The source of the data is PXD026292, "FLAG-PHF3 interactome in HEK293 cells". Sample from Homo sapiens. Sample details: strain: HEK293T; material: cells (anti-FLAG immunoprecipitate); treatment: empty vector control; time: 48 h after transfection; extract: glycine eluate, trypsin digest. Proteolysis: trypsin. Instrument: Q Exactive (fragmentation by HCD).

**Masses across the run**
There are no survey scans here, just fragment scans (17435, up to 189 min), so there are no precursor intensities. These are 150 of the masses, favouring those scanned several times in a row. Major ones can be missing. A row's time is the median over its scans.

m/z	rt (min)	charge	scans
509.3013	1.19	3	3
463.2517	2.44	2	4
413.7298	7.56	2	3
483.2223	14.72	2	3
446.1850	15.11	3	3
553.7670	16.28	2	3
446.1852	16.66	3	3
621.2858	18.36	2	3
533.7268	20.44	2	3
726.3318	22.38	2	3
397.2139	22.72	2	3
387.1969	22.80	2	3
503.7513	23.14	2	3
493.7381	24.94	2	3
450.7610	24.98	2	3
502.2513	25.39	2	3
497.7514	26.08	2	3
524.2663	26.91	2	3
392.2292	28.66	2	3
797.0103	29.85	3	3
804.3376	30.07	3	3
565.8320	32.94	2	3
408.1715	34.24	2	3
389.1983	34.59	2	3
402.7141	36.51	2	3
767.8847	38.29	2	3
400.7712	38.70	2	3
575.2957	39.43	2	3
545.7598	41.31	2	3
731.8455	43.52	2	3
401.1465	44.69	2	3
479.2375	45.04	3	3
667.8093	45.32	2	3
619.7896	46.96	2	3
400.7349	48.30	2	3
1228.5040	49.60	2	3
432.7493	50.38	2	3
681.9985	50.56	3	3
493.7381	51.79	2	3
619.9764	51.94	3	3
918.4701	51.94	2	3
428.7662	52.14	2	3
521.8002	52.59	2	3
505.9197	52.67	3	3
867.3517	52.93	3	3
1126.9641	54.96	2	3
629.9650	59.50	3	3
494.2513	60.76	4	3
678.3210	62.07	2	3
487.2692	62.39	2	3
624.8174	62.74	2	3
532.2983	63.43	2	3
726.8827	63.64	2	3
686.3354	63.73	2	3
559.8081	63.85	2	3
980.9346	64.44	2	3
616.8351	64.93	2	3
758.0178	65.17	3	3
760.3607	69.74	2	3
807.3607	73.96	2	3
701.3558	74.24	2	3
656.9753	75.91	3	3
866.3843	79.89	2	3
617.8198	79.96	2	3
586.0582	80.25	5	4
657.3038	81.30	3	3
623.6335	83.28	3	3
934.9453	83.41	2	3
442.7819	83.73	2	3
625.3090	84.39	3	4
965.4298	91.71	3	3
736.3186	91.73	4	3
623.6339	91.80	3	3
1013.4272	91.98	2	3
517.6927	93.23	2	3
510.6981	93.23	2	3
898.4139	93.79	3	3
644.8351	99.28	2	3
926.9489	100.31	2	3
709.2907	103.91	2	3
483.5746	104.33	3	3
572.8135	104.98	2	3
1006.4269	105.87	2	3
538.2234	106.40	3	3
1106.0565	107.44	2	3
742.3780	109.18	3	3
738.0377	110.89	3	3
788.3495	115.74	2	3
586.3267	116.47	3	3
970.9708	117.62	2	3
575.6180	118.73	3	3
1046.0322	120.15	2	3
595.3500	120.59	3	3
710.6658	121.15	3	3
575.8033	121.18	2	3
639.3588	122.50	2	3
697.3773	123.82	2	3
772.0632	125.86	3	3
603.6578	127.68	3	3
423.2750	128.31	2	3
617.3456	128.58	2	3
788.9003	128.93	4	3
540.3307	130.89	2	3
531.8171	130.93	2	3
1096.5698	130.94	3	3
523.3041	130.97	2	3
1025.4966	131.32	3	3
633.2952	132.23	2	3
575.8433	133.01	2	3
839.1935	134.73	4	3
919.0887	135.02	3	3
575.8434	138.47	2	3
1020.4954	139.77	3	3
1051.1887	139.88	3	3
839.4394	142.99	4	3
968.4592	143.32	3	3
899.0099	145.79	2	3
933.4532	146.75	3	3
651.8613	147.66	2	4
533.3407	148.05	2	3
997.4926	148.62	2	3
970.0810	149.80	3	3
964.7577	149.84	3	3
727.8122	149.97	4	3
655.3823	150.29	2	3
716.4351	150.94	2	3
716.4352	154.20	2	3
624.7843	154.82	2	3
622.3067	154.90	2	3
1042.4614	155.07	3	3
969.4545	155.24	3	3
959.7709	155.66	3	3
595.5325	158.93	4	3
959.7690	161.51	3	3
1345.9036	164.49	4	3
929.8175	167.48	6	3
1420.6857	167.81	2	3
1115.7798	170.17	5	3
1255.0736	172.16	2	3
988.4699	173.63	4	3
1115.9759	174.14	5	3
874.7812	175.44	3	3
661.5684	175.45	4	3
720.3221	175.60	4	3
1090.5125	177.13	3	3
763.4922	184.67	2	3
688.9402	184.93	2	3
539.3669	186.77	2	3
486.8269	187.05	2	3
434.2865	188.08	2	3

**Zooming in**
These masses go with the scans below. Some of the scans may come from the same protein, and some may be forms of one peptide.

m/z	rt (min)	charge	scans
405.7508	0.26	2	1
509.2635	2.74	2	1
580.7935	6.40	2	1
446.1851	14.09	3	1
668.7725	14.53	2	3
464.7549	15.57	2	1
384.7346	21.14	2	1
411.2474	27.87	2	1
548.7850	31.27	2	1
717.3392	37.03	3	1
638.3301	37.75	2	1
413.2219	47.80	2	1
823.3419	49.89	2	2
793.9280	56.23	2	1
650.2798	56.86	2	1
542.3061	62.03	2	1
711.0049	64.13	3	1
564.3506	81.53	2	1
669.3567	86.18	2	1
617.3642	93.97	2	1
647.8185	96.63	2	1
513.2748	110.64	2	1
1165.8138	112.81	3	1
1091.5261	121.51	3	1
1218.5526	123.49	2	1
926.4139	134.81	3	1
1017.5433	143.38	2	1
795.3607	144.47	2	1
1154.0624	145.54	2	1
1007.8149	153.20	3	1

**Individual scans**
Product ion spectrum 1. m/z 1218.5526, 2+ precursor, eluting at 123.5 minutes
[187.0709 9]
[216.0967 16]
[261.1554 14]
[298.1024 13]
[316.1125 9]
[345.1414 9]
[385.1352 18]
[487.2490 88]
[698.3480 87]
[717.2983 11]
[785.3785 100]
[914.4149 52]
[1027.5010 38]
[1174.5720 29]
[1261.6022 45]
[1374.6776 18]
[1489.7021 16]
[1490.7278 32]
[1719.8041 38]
Peak identities:
  187.0709 internal EG
  216.0967 b2
  261.1554 y2
  298.1024 internal EGE-H2O
  316.1125 internal EGE
  345.1414 b3
  385.1352 b4-NH3
  487.2490 y4
  698.3480 y6
  717.2983 b7
  785.3785 y7
  914.4149 y8
  1027.5010 y9
  1174.5720 y10
  1261.6022 y11
  1374.6776 y12
  1489.7021 y13
  1719.8041 y15
Best match: SQEGESVTEDISFLESPNPENK
Match confidence: confident, 99%

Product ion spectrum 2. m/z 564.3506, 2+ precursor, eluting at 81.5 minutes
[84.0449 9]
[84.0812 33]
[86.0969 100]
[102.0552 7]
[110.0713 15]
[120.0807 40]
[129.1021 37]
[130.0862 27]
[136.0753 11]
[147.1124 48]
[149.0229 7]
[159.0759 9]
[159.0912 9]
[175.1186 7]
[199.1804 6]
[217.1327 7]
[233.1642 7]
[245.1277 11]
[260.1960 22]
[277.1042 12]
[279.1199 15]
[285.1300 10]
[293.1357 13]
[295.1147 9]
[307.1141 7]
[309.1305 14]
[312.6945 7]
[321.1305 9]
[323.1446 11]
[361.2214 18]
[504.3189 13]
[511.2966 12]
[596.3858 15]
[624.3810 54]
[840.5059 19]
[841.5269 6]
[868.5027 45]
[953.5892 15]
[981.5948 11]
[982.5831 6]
Peak identities:
  84.0812 immonium K-NH3
  86.0969 immonium L/I
  120.0807 immonium F
  129.1021 y1-H2O
  130.0862 y1-NH3
  147.1124 y1
  159.0759 internal TG
  217.1327 internal PF-CO
  245.1277 internal PF
  260.1960 y2
  312.6945 b6++
  361.2214 b7++
  504.3189 y4
  511.2966 b5
  596.3858 a6
  624.3810 b6
  840.5059 a8
  868.5027 b8
  953.5892 y9-H2O
  981.5948 b9
Best match: RVPTGLPFIK
Match confidence: confident, 99%

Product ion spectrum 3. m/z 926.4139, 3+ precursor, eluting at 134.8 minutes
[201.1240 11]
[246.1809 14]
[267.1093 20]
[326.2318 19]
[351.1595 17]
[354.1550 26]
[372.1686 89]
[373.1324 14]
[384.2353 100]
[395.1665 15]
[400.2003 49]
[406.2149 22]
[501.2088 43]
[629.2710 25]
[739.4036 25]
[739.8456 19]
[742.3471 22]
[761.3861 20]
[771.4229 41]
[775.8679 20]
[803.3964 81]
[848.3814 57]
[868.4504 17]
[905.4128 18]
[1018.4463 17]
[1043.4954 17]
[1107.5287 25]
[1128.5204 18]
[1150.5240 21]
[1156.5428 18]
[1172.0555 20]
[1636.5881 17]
Peak identities:
  246.1809 y2
  354.1550 b3-H2O
  372.1686 b3
  395.1665 internal HEQ
  501.2088 b4
  629.2710 b5
  739.4036 y7-CH4SO
  739.8456 b13++
  742.3471 b6
  803.3964 y7
  848.3814 y22+++
  868.4504 y8-CH4SO
  1018.4463 y18++
  1150.5240 b10
Best match: AYHEQLSVAEITNAC[Methylthio]FEPANQM[Oxidation]VK and a sodium ion in place of a proton (+21.982 Da), position not fixed by the fragments
Match confidence: possible, 40%
Alternative assignments: something else - possible, 60%

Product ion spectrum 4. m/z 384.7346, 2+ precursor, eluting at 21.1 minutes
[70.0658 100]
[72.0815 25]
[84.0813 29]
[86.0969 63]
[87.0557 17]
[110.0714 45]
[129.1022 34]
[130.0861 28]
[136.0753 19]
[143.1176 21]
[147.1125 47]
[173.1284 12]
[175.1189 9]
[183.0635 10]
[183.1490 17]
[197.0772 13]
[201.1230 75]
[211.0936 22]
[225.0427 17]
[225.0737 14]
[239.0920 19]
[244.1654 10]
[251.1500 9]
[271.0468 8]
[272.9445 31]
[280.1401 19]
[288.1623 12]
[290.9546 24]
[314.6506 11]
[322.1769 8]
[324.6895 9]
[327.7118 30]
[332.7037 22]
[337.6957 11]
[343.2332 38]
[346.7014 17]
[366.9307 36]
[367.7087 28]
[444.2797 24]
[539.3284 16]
Peak identities:
  70.0658 immonium P
  72.0815 immonium V
  84.0813 immonium K-NH3
  86.0969 immonium L/I
  87.0557 a1
  129.1022 y1-H2O
  130.0861 y1-NH3
  147.1125 y1
  327.7118 y6++
  343.2332 y3
  444.2797 y4
Best match: NPITPVK
Match confidence: confident, 98%

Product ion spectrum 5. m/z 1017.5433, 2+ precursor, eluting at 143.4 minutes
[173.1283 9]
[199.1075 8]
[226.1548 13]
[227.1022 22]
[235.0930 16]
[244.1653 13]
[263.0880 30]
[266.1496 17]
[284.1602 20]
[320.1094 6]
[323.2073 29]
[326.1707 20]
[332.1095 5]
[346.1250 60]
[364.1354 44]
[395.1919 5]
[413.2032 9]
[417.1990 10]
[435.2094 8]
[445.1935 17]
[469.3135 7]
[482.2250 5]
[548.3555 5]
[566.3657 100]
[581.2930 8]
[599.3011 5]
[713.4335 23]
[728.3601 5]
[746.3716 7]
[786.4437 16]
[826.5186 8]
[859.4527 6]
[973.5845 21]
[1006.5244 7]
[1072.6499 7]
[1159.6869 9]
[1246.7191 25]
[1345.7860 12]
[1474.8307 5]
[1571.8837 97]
Peak identities:
  199.1075 internal PE-CO
  226.1548 y2-H2O
  227.1022 internal PE
  235.0930 a2
  244.1653 y2
  263.0880 b2
  323.2073 internal PPK
  326.1707 internal VPE
  346.1250 b3-H2O
  364.1354 b3
  413.2032 internal PEVS
  445.1935 b4-H2O
  469.3135 y4
  566.3657 y5
  599.3011 internal PEVSSV
  713.4335 y6
  786.4437 y14++
  826.5186 y7
  973.5845 y8
  1072.6499 y9
  1159.6869 y10
  1246.7191 y11
  1345.7860 y12
  1474.8307 y13
  1571.8837 y14
Best match: IC[Methylthio]TVPEVSSVFIFPPKPK
Match confidence: confident, 99%

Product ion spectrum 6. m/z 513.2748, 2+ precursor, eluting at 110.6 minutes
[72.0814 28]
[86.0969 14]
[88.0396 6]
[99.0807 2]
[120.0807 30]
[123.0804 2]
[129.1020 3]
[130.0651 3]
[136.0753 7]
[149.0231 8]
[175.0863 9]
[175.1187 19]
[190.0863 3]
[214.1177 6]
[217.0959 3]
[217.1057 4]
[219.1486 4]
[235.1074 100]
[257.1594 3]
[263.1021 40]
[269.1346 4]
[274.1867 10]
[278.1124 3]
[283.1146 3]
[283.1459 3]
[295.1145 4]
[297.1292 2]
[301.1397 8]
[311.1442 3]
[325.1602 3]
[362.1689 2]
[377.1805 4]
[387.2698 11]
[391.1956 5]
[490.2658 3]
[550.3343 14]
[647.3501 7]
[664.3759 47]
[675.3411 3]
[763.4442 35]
Peak identities:
  72.0814 immonium V
  86.0969 immonium L/I
  88.0396 a1
  120.0807 immonium F
  136.0753 immonium Y
  175.1187 y1
  214.1177 internal VN
  235.1074 a2
  257.1594 y2-NH3
  263.1021 b2
  274.1867 y2
  278.1124 internal NY
  362.1689 b3
  377.1805 internal VNY
  387.2698 y3
  391.1956 internal NYL
  490.2658 internal VNYL
  550.3343 y4
  647.3501 y5-NH3
  664.3759 y5
  763.4442 y6
Best match: DFVNYLVR
Match confidence: confident, 99%

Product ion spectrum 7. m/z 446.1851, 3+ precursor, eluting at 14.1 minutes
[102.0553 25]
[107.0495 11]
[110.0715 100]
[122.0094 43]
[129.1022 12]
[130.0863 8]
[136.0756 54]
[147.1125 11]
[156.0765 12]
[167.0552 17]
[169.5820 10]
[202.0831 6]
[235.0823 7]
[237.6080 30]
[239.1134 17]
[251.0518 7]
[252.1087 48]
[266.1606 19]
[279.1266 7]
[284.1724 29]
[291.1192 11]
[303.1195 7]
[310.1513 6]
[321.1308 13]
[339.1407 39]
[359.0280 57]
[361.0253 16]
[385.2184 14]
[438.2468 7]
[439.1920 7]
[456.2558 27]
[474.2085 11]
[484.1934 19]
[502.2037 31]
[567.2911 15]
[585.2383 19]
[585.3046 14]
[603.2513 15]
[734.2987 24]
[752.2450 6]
Peak identities:
  102.0553 immonium E
  110.0715 immonium H
  129.1022 y1-H2O
  130.0863 y1-NH3
  136.0756 immonium Y
  147.1125 y1
  202.0831 internal NS
  235.0823 b2-NH3
  239.1134 internal TH
  251.0518 internal TC[Methylthio]
  252.1087 b2
  266.1606 y2-H2O
  284.1724 y2
  310.1513 internal ATH
  321.1308 b3-H2O
  339.1407 b3
  385.2184 y3
  438.2468 y4-H2O
  439.1920 internal EATH
  456.2558 y4
  474.2085 a4
  484.1934 b4-H2O
  502.2037 b4
  567.2911 y5-H2O
  585.2383 b5-H2O
  603.2513 b5
  734.2987 y6
  752.2450 b6
Best match: HNSYTC[Methylthio]EATHK
Match confidence: confident, 99%

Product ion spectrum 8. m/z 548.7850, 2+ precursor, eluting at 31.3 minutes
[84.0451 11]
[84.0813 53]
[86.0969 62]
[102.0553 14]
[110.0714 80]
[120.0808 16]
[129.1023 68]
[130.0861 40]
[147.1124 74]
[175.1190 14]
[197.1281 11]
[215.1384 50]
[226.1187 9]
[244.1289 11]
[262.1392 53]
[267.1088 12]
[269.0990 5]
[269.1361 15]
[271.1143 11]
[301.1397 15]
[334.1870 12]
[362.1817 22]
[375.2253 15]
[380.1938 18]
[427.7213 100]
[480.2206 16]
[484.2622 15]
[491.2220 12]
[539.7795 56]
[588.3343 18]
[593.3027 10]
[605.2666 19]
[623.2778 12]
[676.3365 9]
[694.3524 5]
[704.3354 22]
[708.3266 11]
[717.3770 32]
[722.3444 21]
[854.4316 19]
Peak identities:
  84.0451 immonium E-H2O
  84.0813 immonium K-NH3
  86.0969 immonium L/I
  102.0553 a1
  110.0714 immonium H
  129.1023 y1-H2O
  130.0861 y1-NH3
  147.1124 y1
  215.1384 a2
  244.1289 y2-H2O
  262.1392 y2
  267.1088 internal HE
  362.1817 b3-H2O
  375.2253 y3
  380.1938 b3
  427.7213 y7++
  480.2206 internal HENV
  484.2622 y8++
  491.2220 b4-H2O
  539.7795 prec-H2O++
  588.3343 y5
  605.2666 b5-H2O
  623.2778 b5
  694.3524 a6
  704.3354 b6-H2O
  717.3770 y6
  722.3444 b6
  854.4316 y7
Best match: ELHENVLDK
Match confidence: confident, 99%

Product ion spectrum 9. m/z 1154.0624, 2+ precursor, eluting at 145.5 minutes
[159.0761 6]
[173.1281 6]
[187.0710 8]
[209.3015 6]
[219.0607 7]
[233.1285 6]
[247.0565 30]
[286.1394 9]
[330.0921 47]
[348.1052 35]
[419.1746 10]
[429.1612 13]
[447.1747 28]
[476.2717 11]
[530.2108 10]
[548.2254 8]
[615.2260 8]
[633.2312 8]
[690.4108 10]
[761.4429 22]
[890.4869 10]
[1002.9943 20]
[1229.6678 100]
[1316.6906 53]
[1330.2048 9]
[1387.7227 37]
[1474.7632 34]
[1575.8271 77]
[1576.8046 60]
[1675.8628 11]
Peak identities:
  159.0761 a2
  187.0710 b2
  219.0607 internal PC[Methylthio]-CO
  247.0565 internal PC[Methylthio]
  286.1394 b3
  330.0921 internal PC[Methylthio]T-H2O
  348.1052 internal PC[Methylthio]T
  447.1747 internal VPC[Methylthio]T
  476.2717 y4
  615.2260 b6-H2O
  633.2312 b6
  690.4108 y6
  761.4429 y7
  890.4869 y8
  1002.9943 y19-NH3++
  1229.6678 y11
  1316.6906 y12
  1387.7227 y13
  1474.7632 y14
  1575.8271 y15
Best match: GEVPC[Methylthio]TVTSASPLEEATLSELK
Match confidence: confident, 99%

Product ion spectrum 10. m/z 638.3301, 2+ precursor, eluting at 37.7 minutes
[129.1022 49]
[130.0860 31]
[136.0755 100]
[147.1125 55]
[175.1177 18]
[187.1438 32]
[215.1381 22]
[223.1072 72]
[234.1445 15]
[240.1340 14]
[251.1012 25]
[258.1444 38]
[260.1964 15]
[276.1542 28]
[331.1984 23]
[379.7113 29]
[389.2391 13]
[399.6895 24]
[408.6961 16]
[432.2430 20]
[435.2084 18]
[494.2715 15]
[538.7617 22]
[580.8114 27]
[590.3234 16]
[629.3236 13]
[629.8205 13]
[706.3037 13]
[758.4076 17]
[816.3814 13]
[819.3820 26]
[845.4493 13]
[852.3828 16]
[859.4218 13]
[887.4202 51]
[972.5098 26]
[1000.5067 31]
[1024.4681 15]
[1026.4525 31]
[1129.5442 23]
Peak identities:
  129.1022 y1-H2O
  130.0860 y1-NH3
  147.1125 y1
  258.1444 y2-H2O
  276.1542 y2
  389.2391 y3
  399.6895 b7-H2O++
  408.6961 b7++
  435.2084 b8-H2O++
  580.8114 y10++
  629.3236 prec-H2O++
  629.8205 prec-NH3++
  816.3814 b7
  859.4218 a8
  887.4202 b8
  972.5098 a9
  1000.5067 b9
  1129.5442 b10
Best match: DRDSQITAIEK
Match confidence: confident, 99%

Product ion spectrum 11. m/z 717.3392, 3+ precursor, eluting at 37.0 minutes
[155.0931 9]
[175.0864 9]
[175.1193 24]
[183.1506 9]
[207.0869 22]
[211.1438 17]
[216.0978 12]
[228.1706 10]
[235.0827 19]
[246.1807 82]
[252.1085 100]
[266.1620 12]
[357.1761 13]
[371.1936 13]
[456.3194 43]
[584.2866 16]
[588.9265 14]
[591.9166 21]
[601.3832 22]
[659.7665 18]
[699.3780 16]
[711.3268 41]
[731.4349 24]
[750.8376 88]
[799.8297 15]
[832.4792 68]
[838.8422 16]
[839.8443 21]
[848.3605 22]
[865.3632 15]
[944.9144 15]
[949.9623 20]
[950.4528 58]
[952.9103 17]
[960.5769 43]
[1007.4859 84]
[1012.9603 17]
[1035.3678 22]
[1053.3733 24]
Peak identities:
  183.1506 internal PI-CO
  211.1438 internal PI
  228.1706 y2-H2O
  235.0827 b2-NH3
  246.1807 y2
  252.1085 b2
  266.1620 internal HK
  456.3194 y4
  659.7665 b11++
  711.3268 prec-H2O+++
  731.4349 y7
  832.4792 y8
  838.8422 b15-H2O++
  949.9623 y17++
  952.9103 b17++
  960.5769 y9
  1035.3678 b9-H2O
  1053.3733 b9
Best match: HNSYTC[Methylthio]EATHKTSTSPIVK
Match confidence: probable, 90%

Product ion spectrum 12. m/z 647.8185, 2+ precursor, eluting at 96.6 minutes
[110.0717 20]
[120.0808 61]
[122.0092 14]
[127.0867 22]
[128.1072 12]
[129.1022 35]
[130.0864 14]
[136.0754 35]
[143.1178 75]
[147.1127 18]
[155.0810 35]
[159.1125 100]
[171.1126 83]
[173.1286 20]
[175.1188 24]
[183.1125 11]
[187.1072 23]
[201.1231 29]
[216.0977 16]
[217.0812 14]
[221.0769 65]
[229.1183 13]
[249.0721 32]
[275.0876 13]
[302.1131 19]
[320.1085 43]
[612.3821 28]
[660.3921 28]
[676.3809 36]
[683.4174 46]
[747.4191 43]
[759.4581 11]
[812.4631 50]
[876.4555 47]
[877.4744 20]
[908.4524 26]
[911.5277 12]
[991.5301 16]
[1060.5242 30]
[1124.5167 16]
Peak identities:
  143.1178 a2
  171.1126 b2
  175.1188 y1
  320.1085 b3
  612.3821 y6-CH4SO
  676.3809 y6
  683.4174 y7-CH4SO
  747.4191 y7
  812.4631 y8-CH4SO
  876.4555 y8
  911.5277 y9-CH4SO
  1060.5242 y10-CH4SO
  1124.5167 y10
Best match: AVC[Methylthio]VEAGM[Oxidation]IALR
Match confidence: confident, 99%

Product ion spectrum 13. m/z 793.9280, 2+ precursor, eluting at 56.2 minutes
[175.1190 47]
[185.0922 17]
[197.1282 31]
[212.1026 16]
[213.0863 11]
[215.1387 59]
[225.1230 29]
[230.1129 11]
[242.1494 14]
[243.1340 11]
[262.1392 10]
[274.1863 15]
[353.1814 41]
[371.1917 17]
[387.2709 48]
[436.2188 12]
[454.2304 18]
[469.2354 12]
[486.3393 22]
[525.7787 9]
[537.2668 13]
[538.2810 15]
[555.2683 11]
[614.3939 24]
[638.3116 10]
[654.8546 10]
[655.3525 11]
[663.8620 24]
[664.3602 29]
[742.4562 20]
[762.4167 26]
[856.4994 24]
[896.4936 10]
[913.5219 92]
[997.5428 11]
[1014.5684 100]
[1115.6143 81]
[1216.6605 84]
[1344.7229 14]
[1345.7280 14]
Peak identities:
  175.1190 y1
  212.1026 internal QT-H2O
  215.1387 a2
  225.1230 b2-H2O
  230.1129 internal QT
  242.1494 internal IQ
  243.1340 b2
  274.1863 y2
  353.1814 b3-H2O
  371.1917 b3
  387.2709 y3
  454.2304 b4-H2O
  486.3393 y4
  614.3939 y5
  663.8620 y12-H2O++
  664.3602 y12-H2O++ M+1
  742.4562 y6
  856.4994 y7
  896.4936 y8-NH3
  913.5219 y8
  997.5428 y9-NH3
  1014.5684 y9
  1115.6143 y10
  1216.6605 y11
  1344.7229 y12
  1345.7280 y12 M+1
Best match: EIQTTTGNQQVLVR
Match confidence: confident, 99%

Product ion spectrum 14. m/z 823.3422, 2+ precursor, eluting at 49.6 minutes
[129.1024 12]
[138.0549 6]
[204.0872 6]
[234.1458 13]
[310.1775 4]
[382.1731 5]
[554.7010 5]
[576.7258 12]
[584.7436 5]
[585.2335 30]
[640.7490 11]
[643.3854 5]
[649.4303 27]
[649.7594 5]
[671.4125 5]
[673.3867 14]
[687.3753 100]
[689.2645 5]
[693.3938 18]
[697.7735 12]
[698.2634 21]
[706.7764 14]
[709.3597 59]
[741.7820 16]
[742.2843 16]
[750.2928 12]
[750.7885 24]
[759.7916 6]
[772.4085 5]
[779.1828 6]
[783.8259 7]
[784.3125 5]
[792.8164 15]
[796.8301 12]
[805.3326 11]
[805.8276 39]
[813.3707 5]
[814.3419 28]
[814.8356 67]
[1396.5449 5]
Peak identities: none made
Best match: no peptide assigned

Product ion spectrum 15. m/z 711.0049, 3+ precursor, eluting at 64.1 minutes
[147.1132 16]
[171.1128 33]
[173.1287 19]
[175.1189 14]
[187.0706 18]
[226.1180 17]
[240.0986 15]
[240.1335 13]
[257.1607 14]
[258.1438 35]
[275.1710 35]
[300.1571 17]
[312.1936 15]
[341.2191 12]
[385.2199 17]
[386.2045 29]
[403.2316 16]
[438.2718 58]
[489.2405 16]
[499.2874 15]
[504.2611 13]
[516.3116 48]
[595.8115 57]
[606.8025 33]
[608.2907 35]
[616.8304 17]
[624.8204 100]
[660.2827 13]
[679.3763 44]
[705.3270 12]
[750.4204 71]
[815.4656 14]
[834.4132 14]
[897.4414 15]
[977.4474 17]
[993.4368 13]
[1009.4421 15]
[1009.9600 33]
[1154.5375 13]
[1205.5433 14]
Peak identities:
  147.1132 y1
  171.1128 b2
  187.0706 internal GE
  257.1607 y2-H2O
  258.1438 y2-NH3
  275.1710 y2
  300.1571 b3
  385.2199 y3-H2O
  386.2045 y3-NH3
  403.2316 y3
  489.2405 b8++
  499.2874 y4-NH3
  516.3116 y4
  679.3763 y5
  705.3270 prec-NH3+++
  750.4204 y6
  897.4414 y7
  977.4474 b8
  1009.4421 y16++
  1154.5375 y9
Best match: LGEEQKYEEQM[Oxidation]AYLQQK
Match confidence: confident, 99%

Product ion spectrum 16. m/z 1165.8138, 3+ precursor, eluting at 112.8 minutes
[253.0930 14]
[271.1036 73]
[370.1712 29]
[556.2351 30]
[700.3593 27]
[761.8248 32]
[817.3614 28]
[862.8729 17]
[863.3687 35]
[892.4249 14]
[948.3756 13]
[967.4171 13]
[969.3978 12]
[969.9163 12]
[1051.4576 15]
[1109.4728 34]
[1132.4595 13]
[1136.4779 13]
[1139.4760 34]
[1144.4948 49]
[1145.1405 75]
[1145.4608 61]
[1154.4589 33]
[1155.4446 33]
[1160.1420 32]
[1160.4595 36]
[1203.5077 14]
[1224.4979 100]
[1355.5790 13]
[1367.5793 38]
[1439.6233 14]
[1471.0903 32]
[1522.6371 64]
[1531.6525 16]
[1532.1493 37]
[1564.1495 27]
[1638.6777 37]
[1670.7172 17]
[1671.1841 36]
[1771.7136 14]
Peak identities: none made
Best match: no confident match

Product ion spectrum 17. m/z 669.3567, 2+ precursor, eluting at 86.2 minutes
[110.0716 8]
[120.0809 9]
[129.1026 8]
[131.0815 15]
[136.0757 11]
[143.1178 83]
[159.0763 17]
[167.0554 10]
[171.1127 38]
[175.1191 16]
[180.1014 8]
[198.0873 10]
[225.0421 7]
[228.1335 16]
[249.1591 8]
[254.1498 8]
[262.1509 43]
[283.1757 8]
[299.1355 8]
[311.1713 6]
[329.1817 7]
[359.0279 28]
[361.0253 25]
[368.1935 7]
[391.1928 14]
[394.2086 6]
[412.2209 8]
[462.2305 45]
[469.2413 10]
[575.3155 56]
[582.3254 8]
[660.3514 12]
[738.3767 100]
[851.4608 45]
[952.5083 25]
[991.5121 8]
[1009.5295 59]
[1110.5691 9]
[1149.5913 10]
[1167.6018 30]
Peak identities:
  131.0815 internal GT-CO
  136.0757 immonium Y
  143.1178 a2
  159.0763 internal GT
  171.1127 b2
  175.1191 y1
  228.1335 b3
  262.1509 y2
  311.1713 b4-H2O
  329.1817 b4
  368.1935 b5-H2O
  391.1928 y3
  462.2305 y4
  469.2413 b6-H2O
  575.3155 y5
  582.3254 b7-H2O
  660.3514 prec-H2O++
  738.3767 y6
  851.4608 y7
  952.5083 y8
  991.5121 y9-H2O
  1009.5295 y9
  1110.5691 y10
  1149.5913 y11-H2O
  1167.6018 y11
Best match: GLGTGTLYIAESR
Match confidence: confident, 99%

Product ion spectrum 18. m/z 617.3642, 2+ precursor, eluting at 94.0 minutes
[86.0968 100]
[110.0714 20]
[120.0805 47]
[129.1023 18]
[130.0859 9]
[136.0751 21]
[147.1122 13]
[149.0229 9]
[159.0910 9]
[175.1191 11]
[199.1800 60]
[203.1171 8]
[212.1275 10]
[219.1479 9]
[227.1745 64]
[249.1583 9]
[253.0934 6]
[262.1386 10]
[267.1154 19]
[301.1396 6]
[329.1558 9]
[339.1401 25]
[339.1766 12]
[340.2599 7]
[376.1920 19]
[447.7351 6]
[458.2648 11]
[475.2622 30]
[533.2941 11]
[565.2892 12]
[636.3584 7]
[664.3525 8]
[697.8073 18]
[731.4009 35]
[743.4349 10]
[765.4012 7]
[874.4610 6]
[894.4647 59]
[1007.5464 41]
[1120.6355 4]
Peak identities:
  86.0968 immonium L/I
  120.0805 immonium F
  129.1023 y1-H2O
  130.0859 y1-NH3
  147.1122 y1
  199.1800 a2
  227.1745 b2
  340.2599 b3
  447.7351 y8++
  894.4647 y8
  1007.5464 y9
  1120.6355 y10
Best match: LILQP[Oxidation]SSKGFK
Match confidence: unlikely, 35%
Alternative assignments: LLLLGKC[Methylthio]RSGK - unlikely, 15%; something else - possible, 50%
Another sequence also explains some of the peaks.

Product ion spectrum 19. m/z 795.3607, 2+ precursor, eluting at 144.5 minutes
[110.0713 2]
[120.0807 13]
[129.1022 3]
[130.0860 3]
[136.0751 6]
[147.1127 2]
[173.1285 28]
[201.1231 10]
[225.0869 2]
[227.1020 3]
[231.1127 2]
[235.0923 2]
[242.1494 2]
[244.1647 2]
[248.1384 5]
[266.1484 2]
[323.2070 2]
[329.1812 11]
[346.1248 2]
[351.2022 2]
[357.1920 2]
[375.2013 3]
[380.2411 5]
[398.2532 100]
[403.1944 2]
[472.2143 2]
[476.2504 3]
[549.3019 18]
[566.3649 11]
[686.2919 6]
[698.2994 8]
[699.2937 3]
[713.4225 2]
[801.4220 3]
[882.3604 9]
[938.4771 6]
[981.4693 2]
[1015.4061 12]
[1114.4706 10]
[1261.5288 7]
Peak identities:
  120.0807 immonium F
  129.1022 y1-H2O
  130.0860 y1-NH3
  147.1127 y1
  173.1285 a2
  201.1231 b2
  242.1494 internal IQ
  329.1812 b3
  351.2022 y3
  375.2013 internal QFV
  403.1944 internal PTGF
  476.2504 b4
  549.3019 y5
  686.2919 y11-H2O++
  698.2994 y6
  882.3604 y7-H2O
  1015.4061 y8
  1114.4706 y9
  1261.5288 y10
Best match: SIQFVDW[Oxidation]C[Methylthio]PTGFK
Match confidence: likely, 75%
Alternative assignments: something else - unlikely, 25%

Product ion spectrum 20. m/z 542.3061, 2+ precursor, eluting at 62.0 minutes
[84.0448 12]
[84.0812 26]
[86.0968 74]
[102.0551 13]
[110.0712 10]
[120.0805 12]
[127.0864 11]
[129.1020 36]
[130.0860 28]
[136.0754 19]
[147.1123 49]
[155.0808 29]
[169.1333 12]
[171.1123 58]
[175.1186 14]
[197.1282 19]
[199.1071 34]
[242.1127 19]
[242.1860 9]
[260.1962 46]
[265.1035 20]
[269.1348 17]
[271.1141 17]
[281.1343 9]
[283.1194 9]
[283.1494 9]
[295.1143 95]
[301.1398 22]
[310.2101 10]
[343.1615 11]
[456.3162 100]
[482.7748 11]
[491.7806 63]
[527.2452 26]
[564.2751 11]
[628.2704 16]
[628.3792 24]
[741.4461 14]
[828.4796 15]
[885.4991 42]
Peak identities:
  84.0812 immonium K-NH3
  86.0968 immonium L/I
  127.0864 internal PG-CO
  129.1020 y1-H2O
  130.0860 y1-NH3
  147.1123 y1
  155.0808 internal PG
  169.1333 internal PV-CO
  171.1123 a2
  197.1282 internal PV
  199.1071 b2
  242.1127 internal PGS
  242.1860 y2-H2O
  260.1962 y2
  310.2101 internal PVL
  343.1615 b4
  456.3162 y4
  482.7748 y10-H2O++
  491.7806 y10++
  527.2452 internal PGSLGD
  741.4461 y7
  828.4796 y8
  885.4991 y9
Best match: TPGSLGDPVLK
Match confidence: confident, 99%

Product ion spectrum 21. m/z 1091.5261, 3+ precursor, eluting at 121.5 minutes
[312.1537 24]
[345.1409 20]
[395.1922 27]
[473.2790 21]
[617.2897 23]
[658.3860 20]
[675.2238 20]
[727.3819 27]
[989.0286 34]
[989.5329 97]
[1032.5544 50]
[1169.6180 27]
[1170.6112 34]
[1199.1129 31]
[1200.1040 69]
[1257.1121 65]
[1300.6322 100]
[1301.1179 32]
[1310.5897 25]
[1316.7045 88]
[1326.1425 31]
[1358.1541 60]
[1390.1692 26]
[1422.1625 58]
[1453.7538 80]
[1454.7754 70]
Peak identities:
  312.1537 b3-H2O
  345.1409 internal TGAD
  473.2790 y4
  727.3819 y12++
  989.0286 y17++
  989.5329 y17++ M+1
  1032.5544 y18++
  1169.6180 y10
  1170.6112 y20++
  1199.1129 y21++
  1316.7045 y11
  1453.7538 y12
Best match: EVTTGADSNGEM[Oxidation]SPAELLHFQQQQALQVAR with an M+1 precursor
Match confidence: probable, 85%
Alternative assignments: EVTTGADSN[Deamidated]GEM[Oxidation]SPAELLHFQQQQALQVAR - unlikely, 5%
Either deamidation, or the instrument picked a heavier isotope.

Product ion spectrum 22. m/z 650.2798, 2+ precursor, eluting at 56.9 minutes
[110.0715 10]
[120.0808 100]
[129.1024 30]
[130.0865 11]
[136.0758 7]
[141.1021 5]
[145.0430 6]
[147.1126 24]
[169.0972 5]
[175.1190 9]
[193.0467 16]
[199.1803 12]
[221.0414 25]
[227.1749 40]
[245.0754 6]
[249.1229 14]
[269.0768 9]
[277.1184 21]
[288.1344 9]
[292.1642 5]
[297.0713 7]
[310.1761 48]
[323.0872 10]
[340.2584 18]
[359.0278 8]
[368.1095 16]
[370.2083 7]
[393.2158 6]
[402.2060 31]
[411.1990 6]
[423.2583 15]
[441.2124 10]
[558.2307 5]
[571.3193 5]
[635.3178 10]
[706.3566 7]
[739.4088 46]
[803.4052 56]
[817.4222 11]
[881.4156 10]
Peak identities:
  120.0808 immonium F
  129.1024 y1-H2O
  130.0865 y1-NH3
  141.1021 internal PA-CO
  147.1126 y1
  169.0972 internal PA
  193.0467 a2
  221.0414 b2
  249.1229 internal FE-CO
  269.0768 internal C[Methylthio]F-CO
  277.1184 internal FE
  297.0713 internal C[Methylthio]F
  368.1095 b3
  370.2083 y7-CH4SO++
  393.2158 y3
  402.2060 y7++
  411.1990 internal PANQ
  558.2307 internal PANQM[Oxidation]
  571.3193 y5-CH4SO
  635.3178 y5
  706.3566 y6
  739.4088 y7-CH4SO
  803.4052 y7
Best match: AC[Methylthio]FEPANQM[Oxidation]VK
Match confidence: confident, 99%

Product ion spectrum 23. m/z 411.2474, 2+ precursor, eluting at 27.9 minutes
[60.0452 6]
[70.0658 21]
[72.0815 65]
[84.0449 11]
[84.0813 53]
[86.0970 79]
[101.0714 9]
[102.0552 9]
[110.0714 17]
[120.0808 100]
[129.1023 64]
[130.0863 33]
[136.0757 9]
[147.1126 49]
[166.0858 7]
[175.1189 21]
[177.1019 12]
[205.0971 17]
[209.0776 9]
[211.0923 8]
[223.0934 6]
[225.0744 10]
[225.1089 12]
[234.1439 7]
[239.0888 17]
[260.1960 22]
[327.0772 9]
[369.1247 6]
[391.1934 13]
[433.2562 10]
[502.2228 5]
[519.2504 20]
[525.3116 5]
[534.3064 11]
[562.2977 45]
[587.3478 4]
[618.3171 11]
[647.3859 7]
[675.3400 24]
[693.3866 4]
Peak identities:
  84.0449 immonium Q-NH3
  84.0813 immonium K-NH3
  86.0970 immonium L/I
  101.0714 immonium Q
  129.1023 y1-H2O
  130.0863 y1-NH3
  136.0757 immonium Y
  147.1126 y1
  260.1960 y2
  534.3064 a5
  562.2977 b5
  693.3866 y6
Best match: KYAQAIK
Match confidence: unlikely, 35%
Alternative assignments: something else - likely, 65%
Likely also present: FGVQSER [z=2] - y1 175.1189, b2 205.0971, y3 391.1934, y4 519.2504, y5 618.3171, y6 675.3400

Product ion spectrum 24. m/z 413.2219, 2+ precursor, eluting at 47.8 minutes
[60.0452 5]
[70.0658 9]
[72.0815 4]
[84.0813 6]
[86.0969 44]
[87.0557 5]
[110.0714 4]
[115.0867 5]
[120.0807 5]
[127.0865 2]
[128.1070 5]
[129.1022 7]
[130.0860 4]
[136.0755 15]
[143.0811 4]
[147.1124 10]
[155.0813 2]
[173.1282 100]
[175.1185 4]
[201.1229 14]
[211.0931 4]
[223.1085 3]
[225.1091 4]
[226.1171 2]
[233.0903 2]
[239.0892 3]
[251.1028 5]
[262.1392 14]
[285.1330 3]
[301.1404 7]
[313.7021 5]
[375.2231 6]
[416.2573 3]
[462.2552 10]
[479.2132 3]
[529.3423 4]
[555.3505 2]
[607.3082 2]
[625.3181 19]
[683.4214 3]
Peak identities:
  60.0452 a1
  84.0813 immonium K-NH3
  86.0969 immonium L/I
  129.1022 y1-H2O
  130.0860 y1-NH3
  136.0755 immonium Y
  147.1124 y1
  173.1282 a2
  201.1229 b2
  223.1085 internal YS-CO
  233.0903 internal YS-H2O
  251.1028 internal YS
  262.1392 y2
  375.2231 y3
  462.2552 y4
  479.2132 internal YSLD
  607.3082 y5-H2O
  625.3181 y5
Best match: SIYSLDK
Match confidence: confident, 99%

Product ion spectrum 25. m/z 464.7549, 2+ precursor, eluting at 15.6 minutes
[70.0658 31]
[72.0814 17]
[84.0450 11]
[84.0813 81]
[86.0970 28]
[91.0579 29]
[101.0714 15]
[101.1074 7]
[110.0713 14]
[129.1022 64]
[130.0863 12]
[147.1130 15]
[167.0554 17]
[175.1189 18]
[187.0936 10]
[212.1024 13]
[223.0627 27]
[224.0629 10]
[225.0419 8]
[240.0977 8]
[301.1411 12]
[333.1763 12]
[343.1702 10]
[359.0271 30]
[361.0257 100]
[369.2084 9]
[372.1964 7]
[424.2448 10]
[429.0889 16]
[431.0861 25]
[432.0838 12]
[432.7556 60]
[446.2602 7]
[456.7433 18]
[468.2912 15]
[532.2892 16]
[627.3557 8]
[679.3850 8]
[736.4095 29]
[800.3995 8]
Peak identities:
  70.0658 immonium P
  84.0813 immonium K-NH3
  86.0970 immonium L/I
  101.1074 a1
  175.1189 y1
  372.1964 y6++
  432.7556 prec-CH4SO++
  468.2912 y4-CH4SO
  532.2892 y4
  679.3850 y6-CH4SO
  736.4095 y7-CH4SO
  800.3995 y7
Best match: KGPNPLM[Oxidation]R
Match confidence: probable, 90%

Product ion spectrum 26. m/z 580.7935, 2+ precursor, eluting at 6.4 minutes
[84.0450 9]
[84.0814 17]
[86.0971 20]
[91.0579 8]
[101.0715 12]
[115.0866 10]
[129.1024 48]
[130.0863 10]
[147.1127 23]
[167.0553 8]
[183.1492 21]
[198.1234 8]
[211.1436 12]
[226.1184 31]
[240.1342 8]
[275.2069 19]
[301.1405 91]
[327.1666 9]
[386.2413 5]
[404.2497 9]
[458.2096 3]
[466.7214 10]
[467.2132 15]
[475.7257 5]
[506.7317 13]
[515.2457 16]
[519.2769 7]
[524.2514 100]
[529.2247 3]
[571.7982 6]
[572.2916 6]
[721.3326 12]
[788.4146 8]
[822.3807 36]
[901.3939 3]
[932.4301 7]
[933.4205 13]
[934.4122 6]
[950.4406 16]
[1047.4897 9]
Peak identities:
  84.0450 immonium E-H2O
  84.0814 immonium K-NH3
  86.0971 immonium L/I
  101.0715 immonium Q
  129.1024 y1-H2O
  130.0863 y1-NH3
  147.1127 y1
  183.1492 a2
  198.1234 internal PQ-CO
  211.1436 b2
  226.1184 internal PQ
  275.2069 y2
  327.1666 internal PQT
  386.2413 y3-H2O
  404.2497 y3
  466.7214 y8-H2O++
  467.2132 y8-NH3++
  475.7257 y8++
  515.2457 y9-H2O++
  519.2769 y4
  524.2514 y9++
  529.2247 internal PQTSD
  721.3326 y6
  822.3807 y7
  932.4301 y8-H2O
  933.4205 y8-NH3
  950.4406 y8
  1047.4897 y9
Best match: LPQTSDDEKK
Match confidence: confident, 99%

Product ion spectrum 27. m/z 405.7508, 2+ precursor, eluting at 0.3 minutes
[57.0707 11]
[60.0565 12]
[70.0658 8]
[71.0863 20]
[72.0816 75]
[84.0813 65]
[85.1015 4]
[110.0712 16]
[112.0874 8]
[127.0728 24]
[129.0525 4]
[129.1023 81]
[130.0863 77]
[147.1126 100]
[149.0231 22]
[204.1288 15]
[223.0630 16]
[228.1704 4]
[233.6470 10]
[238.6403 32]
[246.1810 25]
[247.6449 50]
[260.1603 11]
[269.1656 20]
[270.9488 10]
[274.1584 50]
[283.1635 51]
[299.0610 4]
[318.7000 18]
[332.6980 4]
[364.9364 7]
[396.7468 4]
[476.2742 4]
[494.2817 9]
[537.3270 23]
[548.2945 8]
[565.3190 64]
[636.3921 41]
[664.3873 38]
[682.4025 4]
Peak identities:
  72.0816 immonium V
  84.0813 immonium K-NH3
  110.0712 immonium H
  112.0874 immonium R-NH3
  129.1023 y1-H2O
  130.0863 y1-NH3
  147.1126 y1
  228.1704 y2-H2O
  238.6403 b4-H2O++
  246.1810 y2
  247.6449 b4++
  274.1584 b5-H2O++
  283.1635 b5++
  332.6980 b6++
  396.7468 prec-H2O++
  476.2742 b4-H2O
  494.2817 b4
  537.3270 a5
  548.2945 b5-NH3
  565.3190 b5
  636.3921 a6
  664.3873 b6
Best match: RIHSAVK
Match confidence: likely, 80%
Alternative assignments: something else - unlikely, 20%

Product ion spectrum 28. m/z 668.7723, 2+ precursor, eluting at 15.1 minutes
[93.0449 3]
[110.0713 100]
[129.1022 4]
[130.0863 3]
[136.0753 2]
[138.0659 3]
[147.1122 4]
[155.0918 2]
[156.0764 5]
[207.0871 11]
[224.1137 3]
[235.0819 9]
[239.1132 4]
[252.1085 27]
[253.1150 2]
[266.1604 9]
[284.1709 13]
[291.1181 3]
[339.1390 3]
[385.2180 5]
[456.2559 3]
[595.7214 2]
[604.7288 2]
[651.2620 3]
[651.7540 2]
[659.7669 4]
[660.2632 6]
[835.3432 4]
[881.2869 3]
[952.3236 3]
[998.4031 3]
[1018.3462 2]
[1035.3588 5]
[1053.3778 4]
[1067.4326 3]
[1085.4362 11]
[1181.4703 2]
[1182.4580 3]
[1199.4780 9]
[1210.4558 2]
Same neutral mass as scan 7, in a different charge state. Recurring here: scan 7's b2, b3, y1, y2, y3 and y4.
Peak identities:
  110.0713 immonium H
  129.1022 y1-H2O
  130.0863 y1-NH3
  136.0753 immonium Y
  147.1122 y1
  224.1137 a2
  235.0819 b2-NH3
  239.1132 internal TH
  252.1085 b2
  266.1604 y2-H2O
  284.1709 y2
  339.1390 b3
  385.2180 y3
  456.2559 y4
  595.7214 b10++
  659.7669 prec-H2O++
  660.2632 prec-NH3++
  835.3432 y7
  881.2869 b7
  952.3236 b8
  998.4031 y8
  1035.3588 b9-H2O
  1053.3778 b9
  1067.4326 y9-H2O
  1085.4362 y9
  1181.4703 y10-H2O
  1182.4580 y10-NH3
  1199.4780 y10
Best match: HNSYTC[Methylthio]EATHK
Match confidence: confident, 99%

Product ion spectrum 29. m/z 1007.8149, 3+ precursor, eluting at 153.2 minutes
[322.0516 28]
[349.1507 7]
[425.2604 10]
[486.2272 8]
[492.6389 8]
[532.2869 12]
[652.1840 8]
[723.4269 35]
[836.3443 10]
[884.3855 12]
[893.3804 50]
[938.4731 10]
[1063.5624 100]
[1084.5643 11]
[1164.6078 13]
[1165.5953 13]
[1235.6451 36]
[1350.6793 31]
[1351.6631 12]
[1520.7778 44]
Peak identities:
  322.0516 b3
  349.1507 internal YGGA
  425.2604 y3
  532.2869 y9++
  652.1840 b7-H2O
  723.4269 y6
  1063.5624 y9
  1084.5643 y20++
  1164.6078 y10
  1235.6451 y11
  1350.6793 y12
  1520.7778 y14
Best match: C[Methylthio]GDYGGALAAYTQALGLDATPQDQAVLHR
Match confidence: probable, 90%

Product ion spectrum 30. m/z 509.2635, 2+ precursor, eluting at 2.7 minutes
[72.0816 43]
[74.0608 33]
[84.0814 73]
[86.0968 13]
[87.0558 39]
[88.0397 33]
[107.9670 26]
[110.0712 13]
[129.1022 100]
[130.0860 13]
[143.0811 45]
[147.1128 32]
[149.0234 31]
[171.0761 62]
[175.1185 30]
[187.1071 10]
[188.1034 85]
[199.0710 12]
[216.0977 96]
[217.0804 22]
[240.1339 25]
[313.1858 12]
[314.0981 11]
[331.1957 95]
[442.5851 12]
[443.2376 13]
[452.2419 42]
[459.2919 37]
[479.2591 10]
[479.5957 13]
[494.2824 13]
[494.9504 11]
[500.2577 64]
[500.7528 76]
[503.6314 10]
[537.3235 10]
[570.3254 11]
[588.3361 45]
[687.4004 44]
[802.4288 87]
Peak identities:
  72.0816 immonium V
  74.0608 immonium T
  84.0814 immonium K-NH3
  87.0558 a1
  88.0397 immonium D
  129.1022 y1-H2O
  130.0860 y1-NH3
  147.1128 y1
  188.1034 a2
  199.0710 b2-NH3
  216.0977 b2
  217.0804 internal TD
  313.1858 y3-H2O
  314.0981 b3-NH3
  331.1957 y3
  443.2376 y8-H2O++
  452.2419 y8++
  459.2919 y4
  500.2577 prec-H2O++
  500.7528 prec-NH3++
  570.3254 y5-H2O
  588.3361 y5
  687.4004 y6
  802.4288 y7
Best match: NTDVEKPSK
Match confidence: confident, 99%

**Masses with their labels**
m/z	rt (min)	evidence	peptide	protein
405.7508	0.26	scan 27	RIHSAVK (uncertain)	MRPL58, if the peptide is right
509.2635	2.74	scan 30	NTDVEKPSK	E2F7
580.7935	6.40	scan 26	LPQTSDDEKK	SLIRP
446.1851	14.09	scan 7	HNSYTC[Methylthio]EATHK	-
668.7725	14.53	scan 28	HNSYTC[Methylthio]EATHK	-
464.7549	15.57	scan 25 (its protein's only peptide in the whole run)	KGPNPLM[Oxidation]R	PFKFB3 (rests on one peptide)
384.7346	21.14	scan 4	NPITPVK	E2F7
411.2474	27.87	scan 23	KYAQAIK (only a guess)	-
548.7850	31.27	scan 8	ELHENVLDK	HTATSF1
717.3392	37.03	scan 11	HNSYTC[Methylthio]EATHKTSTSPIVK	-
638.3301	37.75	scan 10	DRDSQITAIEK	PAF1
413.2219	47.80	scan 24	SIYSLDK	MRPL58
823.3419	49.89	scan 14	not assigned	-
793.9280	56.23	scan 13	EIQTTTGNQQVLVR	RDH11
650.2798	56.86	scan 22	AC[Methylthio]FEPANQM[Oxidation]VK	TUBA1B (or a close relative)
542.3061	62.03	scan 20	TPGSLGDPVLK	E2F7
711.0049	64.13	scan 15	LGEEQKYEEQM[Oxidation]AYLQQK	E2F7
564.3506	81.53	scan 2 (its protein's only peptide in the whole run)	RVPTGLPFIK	ICMT (rests on one peptide)
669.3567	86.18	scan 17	GLGTGTLYIAESR	CLNS1A
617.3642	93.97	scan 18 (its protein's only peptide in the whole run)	LILQP[Oxidation]SSKGFK (only a guess)	ALG6, if the peptide is right (rests on one peptide)
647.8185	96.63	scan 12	AVC[Methylthio]VEAGM[Oxidation]IALR	PSMC3
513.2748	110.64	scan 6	DFVNYLVR	DHX9
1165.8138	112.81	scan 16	not assigned	-
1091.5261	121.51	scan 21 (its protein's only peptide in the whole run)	EVTTGADSNGEM[Oxidation]SPAELLHFQQQQALQVAR with an M+1 precursor	FOXP4 (rests on one peptide)
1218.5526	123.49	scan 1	SQEGESVTEDISFLESPNPENK	SEL1L
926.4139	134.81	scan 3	AYHEQLSVAEITNAC[Methylthio]FEPANQM[Oxidation]VK with a sodium ion in place of a proton (+21.982 Da); the site is not settled (only a guess)	TUBA1B (or a close relative), if the peptide is right
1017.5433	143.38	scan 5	IC[Methylthio]TVPEVSSVFIFPPKPK	-
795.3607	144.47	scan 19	SIQFVDW[Oxidation]C[Methylthio]PTGFK (uncertain)	TUBA1B (or a close relative), if the peptide is right
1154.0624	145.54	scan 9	GEVPC[Methylthio]TVTSASPLEEATLSELK	ATP5PO
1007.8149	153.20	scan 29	C[Methylthio]GDYGGALAAYTQALGLDATPQDQAVLHR	UNC45A

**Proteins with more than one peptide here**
- Scans 4, 15, 20 and 30: 4 peptides of Transcription factor E2F7 (E2F7, Q96AV8). These scans cover residues 65-71, 225-241, 685-693 and 876-886 of its 911 residues.